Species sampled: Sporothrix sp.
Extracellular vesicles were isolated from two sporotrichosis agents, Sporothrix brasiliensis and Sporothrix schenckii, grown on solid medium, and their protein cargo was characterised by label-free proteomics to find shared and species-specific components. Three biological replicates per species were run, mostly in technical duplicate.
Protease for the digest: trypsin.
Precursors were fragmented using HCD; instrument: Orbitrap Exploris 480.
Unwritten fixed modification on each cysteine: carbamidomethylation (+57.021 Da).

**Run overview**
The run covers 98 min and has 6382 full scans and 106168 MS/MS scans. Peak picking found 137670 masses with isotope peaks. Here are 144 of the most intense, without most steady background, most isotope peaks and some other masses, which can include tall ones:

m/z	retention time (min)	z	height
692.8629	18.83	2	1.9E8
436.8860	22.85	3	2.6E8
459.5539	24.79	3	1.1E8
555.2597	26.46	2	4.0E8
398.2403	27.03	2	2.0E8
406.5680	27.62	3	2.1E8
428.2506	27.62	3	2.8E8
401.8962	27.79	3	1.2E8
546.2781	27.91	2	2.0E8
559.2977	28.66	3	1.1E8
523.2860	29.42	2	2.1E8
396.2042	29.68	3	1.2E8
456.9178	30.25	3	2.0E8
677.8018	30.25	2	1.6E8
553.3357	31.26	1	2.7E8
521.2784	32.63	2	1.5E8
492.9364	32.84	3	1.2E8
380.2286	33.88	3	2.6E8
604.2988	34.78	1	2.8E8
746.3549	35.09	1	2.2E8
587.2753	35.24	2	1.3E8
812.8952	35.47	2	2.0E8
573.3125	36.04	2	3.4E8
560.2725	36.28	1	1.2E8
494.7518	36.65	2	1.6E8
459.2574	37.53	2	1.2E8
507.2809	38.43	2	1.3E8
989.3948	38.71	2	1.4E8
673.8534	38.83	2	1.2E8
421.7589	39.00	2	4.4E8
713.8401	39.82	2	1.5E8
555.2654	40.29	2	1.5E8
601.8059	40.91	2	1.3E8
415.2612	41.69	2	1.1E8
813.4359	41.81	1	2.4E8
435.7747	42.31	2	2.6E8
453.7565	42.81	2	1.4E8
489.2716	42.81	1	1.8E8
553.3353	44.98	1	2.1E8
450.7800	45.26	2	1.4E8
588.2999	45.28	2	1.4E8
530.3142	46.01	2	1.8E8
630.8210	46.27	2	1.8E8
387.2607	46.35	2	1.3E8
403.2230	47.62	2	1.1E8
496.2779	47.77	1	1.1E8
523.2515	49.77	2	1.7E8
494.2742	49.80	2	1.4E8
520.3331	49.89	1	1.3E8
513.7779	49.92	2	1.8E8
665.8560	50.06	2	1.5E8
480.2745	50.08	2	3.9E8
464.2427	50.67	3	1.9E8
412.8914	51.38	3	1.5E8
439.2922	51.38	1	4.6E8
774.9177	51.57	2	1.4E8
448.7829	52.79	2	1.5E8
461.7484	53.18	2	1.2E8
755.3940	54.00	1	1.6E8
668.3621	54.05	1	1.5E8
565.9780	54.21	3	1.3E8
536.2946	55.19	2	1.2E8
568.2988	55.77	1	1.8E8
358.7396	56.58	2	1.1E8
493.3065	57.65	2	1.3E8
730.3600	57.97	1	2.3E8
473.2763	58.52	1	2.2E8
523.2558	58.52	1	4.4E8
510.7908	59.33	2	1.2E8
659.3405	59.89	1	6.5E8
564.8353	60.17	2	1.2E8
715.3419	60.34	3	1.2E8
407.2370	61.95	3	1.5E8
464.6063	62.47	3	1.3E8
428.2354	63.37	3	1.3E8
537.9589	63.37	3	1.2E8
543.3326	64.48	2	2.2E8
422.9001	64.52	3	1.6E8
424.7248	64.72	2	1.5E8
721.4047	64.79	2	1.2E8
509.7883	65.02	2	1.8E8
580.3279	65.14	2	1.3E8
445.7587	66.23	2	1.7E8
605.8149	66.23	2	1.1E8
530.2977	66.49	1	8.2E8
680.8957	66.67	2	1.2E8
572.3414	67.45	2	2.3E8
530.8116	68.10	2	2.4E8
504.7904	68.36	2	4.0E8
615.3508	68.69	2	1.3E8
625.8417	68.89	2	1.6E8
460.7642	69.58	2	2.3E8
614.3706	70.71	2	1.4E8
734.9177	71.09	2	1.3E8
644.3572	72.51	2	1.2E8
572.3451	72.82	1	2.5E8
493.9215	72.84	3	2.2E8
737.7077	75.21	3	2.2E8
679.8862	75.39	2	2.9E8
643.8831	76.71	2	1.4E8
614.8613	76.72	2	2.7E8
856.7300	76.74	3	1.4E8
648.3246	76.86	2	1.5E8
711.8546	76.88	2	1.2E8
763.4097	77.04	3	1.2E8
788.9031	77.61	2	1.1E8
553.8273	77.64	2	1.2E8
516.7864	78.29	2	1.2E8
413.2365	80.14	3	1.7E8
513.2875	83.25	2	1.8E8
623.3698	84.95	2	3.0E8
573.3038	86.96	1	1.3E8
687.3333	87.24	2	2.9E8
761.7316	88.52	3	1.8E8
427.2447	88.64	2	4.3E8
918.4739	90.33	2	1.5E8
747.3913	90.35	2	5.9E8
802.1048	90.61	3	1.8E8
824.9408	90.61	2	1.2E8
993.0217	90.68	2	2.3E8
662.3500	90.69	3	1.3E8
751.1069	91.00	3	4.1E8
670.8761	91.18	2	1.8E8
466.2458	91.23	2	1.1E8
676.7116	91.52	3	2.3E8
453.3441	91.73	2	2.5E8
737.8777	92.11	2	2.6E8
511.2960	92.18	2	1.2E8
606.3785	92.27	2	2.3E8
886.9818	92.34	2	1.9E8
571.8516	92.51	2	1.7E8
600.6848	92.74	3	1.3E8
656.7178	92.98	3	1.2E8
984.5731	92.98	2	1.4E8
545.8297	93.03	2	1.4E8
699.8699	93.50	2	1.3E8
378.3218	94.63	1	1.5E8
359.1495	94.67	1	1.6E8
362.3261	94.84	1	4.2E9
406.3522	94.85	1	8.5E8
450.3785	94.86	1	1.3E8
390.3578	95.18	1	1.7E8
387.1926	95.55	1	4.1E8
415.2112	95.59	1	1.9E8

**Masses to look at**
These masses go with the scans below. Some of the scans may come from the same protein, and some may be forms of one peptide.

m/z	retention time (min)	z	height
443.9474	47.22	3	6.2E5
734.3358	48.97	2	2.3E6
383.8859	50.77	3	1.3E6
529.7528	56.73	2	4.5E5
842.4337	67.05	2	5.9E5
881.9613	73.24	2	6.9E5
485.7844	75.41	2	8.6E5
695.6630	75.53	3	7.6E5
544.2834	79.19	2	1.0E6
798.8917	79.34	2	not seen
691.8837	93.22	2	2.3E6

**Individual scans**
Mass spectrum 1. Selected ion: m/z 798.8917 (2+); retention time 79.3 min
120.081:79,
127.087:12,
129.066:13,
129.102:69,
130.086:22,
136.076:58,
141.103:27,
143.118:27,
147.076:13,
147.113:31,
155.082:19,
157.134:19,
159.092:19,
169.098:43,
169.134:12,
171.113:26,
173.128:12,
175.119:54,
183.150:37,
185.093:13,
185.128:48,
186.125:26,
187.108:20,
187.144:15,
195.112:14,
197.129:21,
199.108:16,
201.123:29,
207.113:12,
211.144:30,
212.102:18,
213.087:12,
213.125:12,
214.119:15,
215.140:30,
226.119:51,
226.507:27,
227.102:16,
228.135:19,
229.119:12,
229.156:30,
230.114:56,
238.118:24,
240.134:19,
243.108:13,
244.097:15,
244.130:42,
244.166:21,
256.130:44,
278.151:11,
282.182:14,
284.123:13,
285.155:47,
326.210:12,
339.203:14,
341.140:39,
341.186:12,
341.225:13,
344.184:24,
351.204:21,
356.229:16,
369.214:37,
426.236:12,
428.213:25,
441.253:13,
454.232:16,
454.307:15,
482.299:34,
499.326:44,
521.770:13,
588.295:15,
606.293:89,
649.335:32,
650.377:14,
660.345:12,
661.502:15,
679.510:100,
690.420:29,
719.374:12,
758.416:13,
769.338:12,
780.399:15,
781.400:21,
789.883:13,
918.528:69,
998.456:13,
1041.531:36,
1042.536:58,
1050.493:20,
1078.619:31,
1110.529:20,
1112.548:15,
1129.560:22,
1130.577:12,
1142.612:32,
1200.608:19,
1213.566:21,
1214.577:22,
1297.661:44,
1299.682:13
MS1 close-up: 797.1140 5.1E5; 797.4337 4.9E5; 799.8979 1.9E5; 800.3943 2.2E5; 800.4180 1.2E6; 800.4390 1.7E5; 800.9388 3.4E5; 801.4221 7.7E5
Best match: GLNVYAEMLPCTTK
Confidence: very likely
Peaks accounted for: 147.113 y1 +K | 606.293 y5 | 719.374 y6 +L | 1050.493 y9 +AEM | 1213.566 y10 +Y | 171.113 b2 +GL | 285.155 b3 +N | 129.102 y1-H2O | 130.086 y1-NH3 | 143.118 a2 | 789.883 precursor-H2O++ | 136.076 immonium Y | 1214.577 y10 M+1

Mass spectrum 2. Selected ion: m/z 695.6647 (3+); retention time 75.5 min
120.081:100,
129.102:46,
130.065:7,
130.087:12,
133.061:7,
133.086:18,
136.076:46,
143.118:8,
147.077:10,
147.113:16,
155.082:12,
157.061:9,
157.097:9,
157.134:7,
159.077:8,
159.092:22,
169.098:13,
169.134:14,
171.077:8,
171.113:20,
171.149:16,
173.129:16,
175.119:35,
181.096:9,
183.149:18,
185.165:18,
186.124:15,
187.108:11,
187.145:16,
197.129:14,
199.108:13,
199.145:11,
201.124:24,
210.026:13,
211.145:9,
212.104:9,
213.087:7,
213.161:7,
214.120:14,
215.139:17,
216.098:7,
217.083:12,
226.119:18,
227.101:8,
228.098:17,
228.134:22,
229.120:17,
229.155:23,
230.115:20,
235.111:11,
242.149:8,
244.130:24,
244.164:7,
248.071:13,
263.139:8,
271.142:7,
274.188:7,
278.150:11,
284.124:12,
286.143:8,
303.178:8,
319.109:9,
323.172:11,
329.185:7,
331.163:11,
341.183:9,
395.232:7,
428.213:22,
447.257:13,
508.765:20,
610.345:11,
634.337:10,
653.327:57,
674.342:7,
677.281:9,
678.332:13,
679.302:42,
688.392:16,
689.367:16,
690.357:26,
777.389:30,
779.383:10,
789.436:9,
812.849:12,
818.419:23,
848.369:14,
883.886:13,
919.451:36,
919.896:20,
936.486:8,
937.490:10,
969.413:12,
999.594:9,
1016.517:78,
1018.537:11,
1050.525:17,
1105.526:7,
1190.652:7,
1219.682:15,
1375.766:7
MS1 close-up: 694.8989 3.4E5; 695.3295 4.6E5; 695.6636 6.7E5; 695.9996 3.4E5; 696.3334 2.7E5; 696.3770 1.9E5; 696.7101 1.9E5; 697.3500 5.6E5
Best match: EYKDNDGFVPTESWLQR picked at isotope +1
Confidence: very likely
Peaks accounted for: 175.119 y1 +R | 303.178 y2 +Q | 689.367 y5 +SWL | 818.419 y6 +E | 919.451 y7 +T | 1016.517 y8 +P | 508.765 y8++ | 969.413 b8 | 120.081 immonium F | 136.076 immonium Y | 159.092 immonium W

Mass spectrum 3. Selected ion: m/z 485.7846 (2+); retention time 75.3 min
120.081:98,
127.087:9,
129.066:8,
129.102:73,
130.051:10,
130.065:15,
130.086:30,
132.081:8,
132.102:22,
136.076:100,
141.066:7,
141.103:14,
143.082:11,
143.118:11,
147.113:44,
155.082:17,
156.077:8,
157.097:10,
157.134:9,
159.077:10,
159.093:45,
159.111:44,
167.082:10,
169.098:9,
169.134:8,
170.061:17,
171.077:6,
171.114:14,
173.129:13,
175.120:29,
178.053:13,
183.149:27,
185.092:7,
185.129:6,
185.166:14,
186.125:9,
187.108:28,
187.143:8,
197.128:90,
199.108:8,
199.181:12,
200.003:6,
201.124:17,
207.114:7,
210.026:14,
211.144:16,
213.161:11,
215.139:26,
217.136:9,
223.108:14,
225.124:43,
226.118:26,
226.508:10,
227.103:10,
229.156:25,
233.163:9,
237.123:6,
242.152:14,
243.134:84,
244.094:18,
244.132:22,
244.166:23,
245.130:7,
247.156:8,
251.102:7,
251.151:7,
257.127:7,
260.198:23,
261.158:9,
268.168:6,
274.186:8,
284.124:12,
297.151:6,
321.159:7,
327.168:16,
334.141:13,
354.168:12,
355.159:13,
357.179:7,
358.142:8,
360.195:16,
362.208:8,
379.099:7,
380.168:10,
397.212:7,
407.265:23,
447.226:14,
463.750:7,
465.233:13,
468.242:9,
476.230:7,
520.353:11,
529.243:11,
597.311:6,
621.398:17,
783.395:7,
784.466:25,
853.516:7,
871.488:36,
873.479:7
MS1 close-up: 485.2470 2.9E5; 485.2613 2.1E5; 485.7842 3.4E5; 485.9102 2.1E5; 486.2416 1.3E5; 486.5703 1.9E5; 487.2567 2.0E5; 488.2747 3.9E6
Best match: VSYTLFLK
Confidence: near certain
Peaks accounted for: 147.113 y1 +K | 260.198 y2 +L | 407.265 y3 +F | 520.353 y4 +L | 621.398 y5 +T | 784.466 y6 +Y | 871.488 y7 +S | 187.108 b2 +VS | 129.102 y1-H2O | 130.086 y1-NH3 | 169.098 b2-H2O | 159.111 a2 | 362.208 TLF internal | 465.233 SYTL internal | 120.081 immonium F | 136.076 immonium Y

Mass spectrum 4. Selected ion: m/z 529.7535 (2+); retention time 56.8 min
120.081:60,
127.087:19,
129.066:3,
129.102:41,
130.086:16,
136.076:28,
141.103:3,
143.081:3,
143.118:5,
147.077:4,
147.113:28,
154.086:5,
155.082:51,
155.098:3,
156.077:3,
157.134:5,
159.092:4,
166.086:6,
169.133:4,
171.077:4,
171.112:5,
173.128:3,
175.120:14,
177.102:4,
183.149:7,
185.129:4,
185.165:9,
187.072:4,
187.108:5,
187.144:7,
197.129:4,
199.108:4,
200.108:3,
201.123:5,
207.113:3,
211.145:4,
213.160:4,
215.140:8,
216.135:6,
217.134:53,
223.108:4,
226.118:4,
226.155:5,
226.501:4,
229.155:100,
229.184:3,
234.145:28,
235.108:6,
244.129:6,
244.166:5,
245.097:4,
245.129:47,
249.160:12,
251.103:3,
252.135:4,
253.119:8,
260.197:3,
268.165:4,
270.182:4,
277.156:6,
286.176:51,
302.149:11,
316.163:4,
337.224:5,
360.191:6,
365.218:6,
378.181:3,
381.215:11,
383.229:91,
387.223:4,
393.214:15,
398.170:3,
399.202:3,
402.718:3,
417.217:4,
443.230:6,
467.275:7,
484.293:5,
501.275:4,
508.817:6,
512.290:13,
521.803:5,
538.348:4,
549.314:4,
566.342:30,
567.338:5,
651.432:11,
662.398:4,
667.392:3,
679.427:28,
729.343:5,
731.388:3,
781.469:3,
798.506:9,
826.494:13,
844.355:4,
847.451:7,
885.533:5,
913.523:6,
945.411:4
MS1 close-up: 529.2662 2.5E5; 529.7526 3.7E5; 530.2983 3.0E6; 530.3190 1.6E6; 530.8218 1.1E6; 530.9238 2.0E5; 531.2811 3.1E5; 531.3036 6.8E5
Best match: ITDFGFCAK
Confidence: very likely
Peaks accounted for: 147.113 y1 +K | 378.181 y3 +CA | 729.343 y6 +FGF | 844.355 y7 +D | 945.411 y8 +T | 215.140 b2 +IT | 129.102 y1-H2O | 130.086 y1-NH3 | 201.123 y2-NH3 | 197.129 b2-H2O | 187.144 a2 | 120.081 immonium F

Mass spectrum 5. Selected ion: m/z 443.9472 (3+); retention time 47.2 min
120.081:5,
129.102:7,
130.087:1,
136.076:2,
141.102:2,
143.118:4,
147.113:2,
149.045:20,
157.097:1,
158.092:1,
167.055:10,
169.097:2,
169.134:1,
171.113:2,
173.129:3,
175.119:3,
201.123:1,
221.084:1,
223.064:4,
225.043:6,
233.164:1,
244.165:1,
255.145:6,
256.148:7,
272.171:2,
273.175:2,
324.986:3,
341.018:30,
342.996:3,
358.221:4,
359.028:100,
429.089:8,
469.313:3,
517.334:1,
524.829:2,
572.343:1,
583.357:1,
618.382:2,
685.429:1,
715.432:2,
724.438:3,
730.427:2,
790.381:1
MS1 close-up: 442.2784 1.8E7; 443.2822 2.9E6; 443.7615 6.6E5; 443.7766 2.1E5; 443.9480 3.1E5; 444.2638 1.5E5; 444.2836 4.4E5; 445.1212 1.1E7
Best match: LPAPVKPLNVGPK
Confidence: very likely
Peaks accounted for: 147.113 y1 +K | 244.165 y2 +P | 724.438 y7 | 524.829 y10++ +PVK | 129.102 y1-H2O | 130.087 y1-NH3 | 685.429 b7-H2O | 583.357 b12-H2O++

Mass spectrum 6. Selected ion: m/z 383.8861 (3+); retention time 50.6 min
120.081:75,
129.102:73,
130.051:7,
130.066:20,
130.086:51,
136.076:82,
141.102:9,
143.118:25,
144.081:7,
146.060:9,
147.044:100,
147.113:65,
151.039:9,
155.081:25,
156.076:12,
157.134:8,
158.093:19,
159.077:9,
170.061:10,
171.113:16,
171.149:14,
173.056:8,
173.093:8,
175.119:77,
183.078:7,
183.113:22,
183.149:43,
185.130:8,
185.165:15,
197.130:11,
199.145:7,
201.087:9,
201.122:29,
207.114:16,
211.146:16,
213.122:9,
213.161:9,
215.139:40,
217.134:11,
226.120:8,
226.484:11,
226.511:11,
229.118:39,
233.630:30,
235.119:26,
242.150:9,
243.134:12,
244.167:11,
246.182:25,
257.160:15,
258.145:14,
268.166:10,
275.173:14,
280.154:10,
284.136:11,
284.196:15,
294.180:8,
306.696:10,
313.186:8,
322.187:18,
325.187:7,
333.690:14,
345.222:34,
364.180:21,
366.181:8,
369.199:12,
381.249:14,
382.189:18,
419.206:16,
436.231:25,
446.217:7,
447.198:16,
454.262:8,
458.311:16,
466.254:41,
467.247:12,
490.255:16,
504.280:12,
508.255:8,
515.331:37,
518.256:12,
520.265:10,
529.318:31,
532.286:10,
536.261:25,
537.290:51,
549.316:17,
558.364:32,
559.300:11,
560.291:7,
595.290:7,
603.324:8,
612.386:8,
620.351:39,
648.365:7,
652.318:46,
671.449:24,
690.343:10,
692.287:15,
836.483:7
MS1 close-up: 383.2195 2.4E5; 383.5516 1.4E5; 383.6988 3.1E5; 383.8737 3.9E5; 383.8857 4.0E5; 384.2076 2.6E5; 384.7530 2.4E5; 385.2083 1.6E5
Best match: HPFPGPGIGIR picked at isotope +2
Confidence: near certain
Peaks accounted for: 175.119 y1 +R | 345.222 y3 +GI | 458.311 y4 +I | 515.331 y5 +G | 612.386 y6 +P | 306.696 y6++ | 235.119 b2 +HP | 382.189 b3 +F | 536.261 b5 +PG | 690.343 b7 +PG | 158.093 y1-NH3 | 364.180 b3-H2O | 518.256 b5-H2O | 120.081 immonium F

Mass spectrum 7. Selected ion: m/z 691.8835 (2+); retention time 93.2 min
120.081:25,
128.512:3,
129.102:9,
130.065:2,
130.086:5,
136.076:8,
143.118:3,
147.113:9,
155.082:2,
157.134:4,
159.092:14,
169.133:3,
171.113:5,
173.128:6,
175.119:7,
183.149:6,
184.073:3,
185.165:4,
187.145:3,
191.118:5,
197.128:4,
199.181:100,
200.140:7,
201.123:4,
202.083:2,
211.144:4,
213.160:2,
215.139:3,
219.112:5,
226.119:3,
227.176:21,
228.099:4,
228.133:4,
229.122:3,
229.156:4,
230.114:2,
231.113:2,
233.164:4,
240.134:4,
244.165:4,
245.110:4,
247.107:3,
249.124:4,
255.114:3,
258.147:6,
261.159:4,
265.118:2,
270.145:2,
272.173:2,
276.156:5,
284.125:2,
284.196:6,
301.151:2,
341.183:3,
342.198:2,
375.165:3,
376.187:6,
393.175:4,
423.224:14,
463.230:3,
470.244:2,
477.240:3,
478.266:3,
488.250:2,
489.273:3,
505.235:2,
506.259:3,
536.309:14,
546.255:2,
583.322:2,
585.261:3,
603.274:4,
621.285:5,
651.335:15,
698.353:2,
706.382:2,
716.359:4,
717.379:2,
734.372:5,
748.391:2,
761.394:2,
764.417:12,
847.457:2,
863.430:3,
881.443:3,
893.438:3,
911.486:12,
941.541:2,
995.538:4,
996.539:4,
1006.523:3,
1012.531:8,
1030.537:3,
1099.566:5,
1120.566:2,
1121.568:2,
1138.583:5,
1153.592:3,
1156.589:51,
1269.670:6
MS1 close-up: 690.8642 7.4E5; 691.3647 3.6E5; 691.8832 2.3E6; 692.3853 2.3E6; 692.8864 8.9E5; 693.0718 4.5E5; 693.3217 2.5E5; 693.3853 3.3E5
Best match: IIGSTFIDLFEK
Confidence: near certain
Peaks accounted for: 147.113 y1 +K | 276.156 y2 +E | 423.224 y3 +F | 536.309 y4 +L | 651.335 y5 +D | 764.417 y6 +I | 911.486 y7 +F | 1012.531 y8 +T | 1099.566 y9 +S | 1156.589 y10 +G | 1269.670 y11 +I | 227.176 b2 +II | 284.196 b3 +G | 847.457 b8 | 129.102 y1-H2O | 130.086 y1-NH3 | 258.147 y2-H2O | 1138.583 y10-H2O | 199.181 a2 | 143.118 IG-CO internal | 171.113 IG internal | 231.113 TF-H2O internal | 233.164 FI-CO internal | 249.124 TF internal | 261.159 FI internal | 376.187 FID internal | 393.175 GSTF internal | 489.273 FIDL internal | 120.081 immonium F

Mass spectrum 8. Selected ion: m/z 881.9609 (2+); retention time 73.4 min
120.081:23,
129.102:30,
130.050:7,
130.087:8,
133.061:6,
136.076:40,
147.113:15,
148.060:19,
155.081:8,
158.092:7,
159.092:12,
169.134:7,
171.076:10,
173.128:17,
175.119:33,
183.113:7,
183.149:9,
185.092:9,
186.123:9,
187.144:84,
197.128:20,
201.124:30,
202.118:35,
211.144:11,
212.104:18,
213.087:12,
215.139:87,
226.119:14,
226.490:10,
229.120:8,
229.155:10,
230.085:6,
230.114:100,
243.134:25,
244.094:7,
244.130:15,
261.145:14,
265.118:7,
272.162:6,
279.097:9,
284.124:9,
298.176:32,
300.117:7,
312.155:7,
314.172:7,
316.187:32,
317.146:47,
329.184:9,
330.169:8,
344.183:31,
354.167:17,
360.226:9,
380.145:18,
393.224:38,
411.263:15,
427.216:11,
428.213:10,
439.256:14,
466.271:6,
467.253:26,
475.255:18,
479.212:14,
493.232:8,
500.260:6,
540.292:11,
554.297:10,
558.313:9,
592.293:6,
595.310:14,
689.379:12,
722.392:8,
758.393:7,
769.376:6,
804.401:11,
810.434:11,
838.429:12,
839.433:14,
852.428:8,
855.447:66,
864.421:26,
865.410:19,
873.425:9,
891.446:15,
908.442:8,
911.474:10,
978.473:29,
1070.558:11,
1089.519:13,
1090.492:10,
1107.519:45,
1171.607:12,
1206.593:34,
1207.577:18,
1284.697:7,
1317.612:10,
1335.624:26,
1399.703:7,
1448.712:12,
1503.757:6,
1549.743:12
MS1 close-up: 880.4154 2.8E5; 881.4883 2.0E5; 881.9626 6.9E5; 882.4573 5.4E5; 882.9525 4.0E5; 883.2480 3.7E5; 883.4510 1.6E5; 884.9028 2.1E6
Best match: VTYDLTSKPPGTIELE
Confidence: near certain
Peaks accounted for: 148.060 y1 +E | 261.145 y2 +L | 758.393 y7 | 855.447 y8 +P | 1070.558 y10 +SK | 1171.607 y11 +T | 1284.697 y12 +L | 201.124 b2 +VT | 479.212 b4 +YD | 592.293 b5 +L | 130.050 y1-H2O | 243.134 y2-H2O | 183.113 b2-H2O | 891.446 b8-NH3 | 173.128 a2 | 136.076 immonium Y

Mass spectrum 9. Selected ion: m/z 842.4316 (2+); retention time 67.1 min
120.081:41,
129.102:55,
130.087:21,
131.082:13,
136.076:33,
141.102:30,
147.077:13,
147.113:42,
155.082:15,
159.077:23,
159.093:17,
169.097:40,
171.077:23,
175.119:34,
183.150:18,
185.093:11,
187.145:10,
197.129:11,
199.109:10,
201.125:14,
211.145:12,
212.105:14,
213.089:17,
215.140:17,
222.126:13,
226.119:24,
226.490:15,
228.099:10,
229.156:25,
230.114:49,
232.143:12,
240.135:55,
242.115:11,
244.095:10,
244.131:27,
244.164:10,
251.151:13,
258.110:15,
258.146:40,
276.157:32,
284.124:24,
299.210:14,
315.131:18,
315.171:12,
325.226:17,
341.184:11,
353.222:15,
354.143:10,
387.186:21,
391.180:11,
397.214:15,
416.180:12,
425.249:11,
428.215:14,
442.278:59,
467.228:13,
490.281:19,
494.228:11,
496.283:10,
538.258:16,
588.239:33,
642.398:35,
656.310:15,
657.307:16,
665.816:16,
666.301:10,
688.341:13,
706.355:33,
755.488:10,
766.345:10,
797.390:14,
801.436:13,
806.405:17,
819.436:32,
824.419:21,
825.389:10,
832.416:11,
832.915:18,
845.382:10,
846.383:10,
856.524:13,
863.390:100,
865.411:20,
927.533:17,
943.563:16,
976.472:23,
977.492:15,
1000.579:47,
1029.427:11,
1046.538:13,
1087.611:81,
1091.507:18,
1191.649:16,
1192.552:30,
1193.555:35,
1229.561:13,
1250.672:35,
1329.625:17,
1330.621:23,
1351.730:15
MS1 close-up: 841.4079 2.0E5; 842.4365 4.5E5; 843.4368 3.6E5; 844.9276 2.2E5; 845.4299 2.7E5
Best match: SASSTYSGSTISLPLGR
Confidence: near certain
Peaks accounted for: 175.119 y1 +R | 232.143 y2 +G | 442.278 y4 +PL | 642.398 y6 +SL | 755.488 y7 +I | 856.524 y8 +T | 943.563 y9 +S | 1000.579 y10 +G | 1087.611 y11 +S | 1250.672 y12 +Y | 1351.730 y13 +T | 159.077 b2 +SA | 425.249 y4-NH3 | 228.099 b3-H2O | 315.131 b4-H2O | 416.180 b5-H2O | 131.082 a2 | 136.076 immonium Y

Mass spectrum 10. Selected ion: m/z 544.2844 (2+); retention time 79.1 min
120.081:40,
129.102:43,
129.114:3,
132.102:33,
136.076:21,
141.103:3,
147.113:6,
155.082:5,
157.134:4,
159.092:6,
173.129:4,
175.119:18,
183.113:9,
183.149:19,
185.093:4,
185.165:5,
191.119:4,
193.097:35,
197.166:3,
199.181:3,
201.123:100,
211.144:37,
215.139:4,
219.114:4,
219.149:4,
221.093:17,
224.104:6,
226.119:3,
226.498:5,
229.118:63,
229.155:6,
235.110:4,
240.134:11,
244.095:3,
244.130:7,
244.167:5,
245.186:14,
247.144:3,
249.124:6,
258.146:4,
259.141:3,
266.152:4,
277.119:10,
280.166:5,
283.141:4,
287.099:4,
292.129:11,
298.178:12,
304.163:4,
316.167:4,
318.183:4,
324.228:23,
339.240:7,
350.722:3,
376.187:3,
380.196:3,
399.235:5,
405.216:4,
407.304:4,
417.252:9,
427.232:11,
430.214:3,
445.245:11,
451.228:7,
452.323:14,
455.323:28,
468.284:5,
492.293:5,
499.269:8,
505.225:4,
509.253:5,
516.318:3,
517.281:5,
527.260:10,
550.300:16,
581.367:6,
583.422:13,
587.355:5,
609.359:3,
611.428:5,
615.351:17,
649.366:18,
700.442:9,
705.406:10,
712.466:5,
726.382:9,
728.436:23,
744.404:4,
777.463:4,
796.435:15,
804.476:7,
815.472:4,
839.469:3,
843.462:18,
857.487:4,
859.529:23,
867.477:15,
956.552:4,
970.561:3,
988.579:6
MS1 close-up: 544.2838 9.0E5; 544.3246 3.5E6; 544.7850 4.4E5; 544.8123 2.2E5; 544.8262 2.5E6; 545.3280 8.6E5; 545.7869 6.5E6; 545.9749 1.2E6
Best match: GYAFVVFER
Confidence: near certain
Peaks accounted for: 175.119 y1 +R | 304.163 y2 +E | 451.228 y3 +F | 550.300 y4 +V | 649.366 y5 +V | 796.435 y6 +F | 867.477 y7 +A | 221.093 b2 +GY | 292.129 b3 +A | 193.097 a2 | 318.183 AFV internal | 376.187 VFE internal | 417.252 AFVV internal | 120.081 immonium F | 129.114 immonium R | 136.076 immonium Y

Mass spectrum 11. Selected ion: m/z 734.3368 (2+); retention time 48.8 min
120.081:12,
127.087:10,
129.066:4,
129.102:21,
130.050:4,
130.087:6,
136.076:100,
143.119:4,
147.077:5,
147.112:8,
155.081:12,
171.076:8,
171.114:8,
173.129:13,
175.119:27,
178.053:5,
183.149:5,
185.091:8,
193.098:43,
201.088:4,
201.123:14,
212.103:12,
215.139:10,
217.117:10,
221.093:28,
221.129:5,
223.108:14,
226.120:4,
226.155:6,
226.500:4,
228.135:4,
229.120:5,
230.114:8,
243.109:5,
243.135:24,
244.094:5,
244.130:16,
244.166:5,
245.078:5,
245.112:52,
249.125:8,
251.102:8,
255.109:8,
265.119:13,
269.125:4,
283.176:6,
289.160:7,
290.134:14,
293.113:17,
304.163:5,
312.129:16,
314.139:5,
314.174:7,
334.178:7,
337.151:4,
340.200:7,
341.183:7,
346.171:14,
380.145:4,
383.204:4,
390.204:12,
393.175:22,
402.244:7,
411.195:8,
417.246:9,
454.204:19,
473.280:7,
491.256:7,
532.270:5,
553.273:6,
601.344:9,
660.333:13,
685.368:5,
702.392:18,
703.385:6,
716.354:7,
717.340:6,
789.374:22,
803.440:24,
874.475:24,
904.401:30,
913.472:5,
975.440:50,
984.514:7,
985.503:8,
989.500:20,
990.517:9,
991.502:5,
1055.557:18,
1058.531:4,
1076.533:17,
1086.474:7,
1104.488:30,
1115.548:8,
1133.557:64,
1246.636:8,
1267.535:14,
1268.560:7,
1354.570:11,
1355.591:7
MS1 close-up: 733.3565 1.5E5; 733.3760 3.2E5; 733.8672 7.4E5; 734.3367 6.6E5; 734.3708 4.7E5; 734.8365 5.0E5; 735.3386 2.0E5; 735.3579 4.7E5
Best match: LSYEAN(deam)EQDLER
Confidence: near certain
Peaks accounted for: 175.119 y1 +R | 304.163 y2 +E | 417.246 y3 +L | 532.270 y4 +D | 660.333 y5 +Q | 789.374 y6 +E | 904.401 y7 +N(deam) | 975.440 y8 +A | 1104.488 y9 +E | 1267.535 y10 +Y | 1354.570 y11 +S | 201.123 b2 +LS | 1086.474 y9-H2O | 173.129 a2 | 380.145 SYE internal | 136.076 immonium Y

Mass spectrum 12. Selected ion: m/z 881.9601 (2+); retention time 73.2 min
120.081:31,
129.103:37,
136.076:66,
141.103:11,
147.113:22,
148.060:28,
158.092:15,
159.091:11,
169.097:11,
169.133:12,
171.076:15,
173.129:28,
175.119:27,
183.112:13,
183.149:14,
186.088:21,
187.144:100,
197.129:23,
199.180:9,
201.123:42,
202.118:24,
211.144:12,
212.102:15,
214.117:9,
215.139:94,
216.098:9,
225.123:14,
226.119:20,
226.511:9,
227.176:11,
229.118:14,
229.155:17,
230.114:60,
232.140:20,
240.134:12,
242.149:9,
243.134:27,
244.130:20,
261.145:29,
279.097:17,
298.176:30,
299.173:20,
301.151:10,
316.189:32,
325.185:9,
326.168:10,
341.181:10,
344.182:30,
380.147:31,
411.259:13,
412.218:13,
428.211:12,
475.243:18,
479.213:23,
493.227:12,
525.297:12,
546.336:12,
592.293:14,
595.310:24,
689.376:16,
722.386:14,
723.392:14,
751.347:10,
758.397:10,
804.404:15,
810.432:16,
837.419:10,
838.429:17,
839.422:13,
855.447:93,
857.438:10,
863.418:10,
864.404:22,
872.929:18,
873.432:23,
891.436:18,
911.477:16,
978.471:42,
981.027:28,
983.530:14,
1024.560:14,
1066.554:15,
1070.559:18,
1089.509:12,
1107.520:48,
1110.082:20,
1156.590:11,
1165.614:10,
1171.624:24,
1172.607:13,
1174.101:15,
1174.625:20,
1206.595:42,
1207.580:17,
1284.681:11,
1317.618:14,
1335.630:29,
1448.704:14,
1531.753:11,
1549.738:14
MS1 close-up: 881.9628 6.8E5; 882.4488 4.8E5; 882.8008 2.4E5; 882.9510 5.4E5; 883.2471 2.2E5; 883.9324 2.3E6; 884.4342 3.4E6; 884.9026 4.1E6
Same precursor as scan 8 and at about the same time. Recurring here: that scan's b5, y1, y2, y7, y8, y10, y11 and y12.
Best match: VTYDLTSKPPGTIELE
Confidence: near certain
Peaks accounted for: 148.060 y1 +E | 261.145 y2 +L | 758.397 y7 | 855.447 y8 +P | 983.530 y9 +K | 1070.559 y10 +S | 1171.624 y11 +T | 1284.681 y12 +L | 201.123 b2 +VT | 479.213 b4 +YD | 592.293 b5 +L | 243.134 y2-H2O | 837.419 y8-H2O | 183.112 b2-H2O | 891.436 b8-NH3 | 173.129 a2 | 873.432 precursor-NH3++ | 326.168 TIE-H2O internal | 344.182 TIE internal | 380.147 TYD internal | 493.227 TYDL internal | 595.310 PPGTIE internal | 136.076 immonium Y

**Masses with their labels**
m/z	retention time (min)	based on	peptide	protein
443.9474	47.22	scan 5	LPAPVKPLNVGPK	CLA4
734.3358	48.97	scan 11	LSYEAN(deam)EQDLER	RRM domain-containing protein (A0ABP0BXF5)
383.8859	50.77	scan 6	HPFPGPGIGIR picked at isotope +2	GUA1
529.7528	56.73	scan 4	ITDFGFCAK	CLA4
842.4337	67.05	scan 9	SASSTYSGSTISLPLGR	CLA4
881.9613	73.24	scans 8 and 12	VTYDLTSKPPGTIELE	GUA1
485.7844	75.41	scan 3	VSYTLFLK	CLA4
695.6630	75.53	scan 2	EYKDNDGFVPTESWLQR picked at isotope +1	RRM domain-containing protein (A0ABP0BXF5)
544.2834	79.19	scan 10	GYAFVVFER	RRM domain-containing protein (A0ABP0BXF5)
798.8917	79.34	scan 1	GLNVYAEMLPCTTK	GUA1
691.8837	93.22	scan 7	IIGSTFIDLFEK	GUA1

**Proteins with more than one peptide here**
- Scans 1, 6, 7, 8 and 12: 4 peptides of GMP synthase [glutamine-hydrolyzing] (GUA1, A0ABP0CNX8, Sporothrix eucalyptigena). These scans cover residues 37-50, 312-323, 415-425 and 524-539 of its 539 residues.
- Scans 2, 10 and 11: 3 peptides of RRM domain-containing protein (SEUCBS140593_005453, A0ABP0BXF5, Sporothrix eucalyptigena). These scans cover residues 49-65, 109-120 and 152-160 of its 421 residues.
- Scans 3, 4, 5 and 9: 4 peptides of non-specific serine/threonine protein kinase (CLA4, A0ABP0B128, Sporothrix eucalyptigena). These scans cover residues 53-69, 122-129, 525-537 and 744-752 of its 880 residues.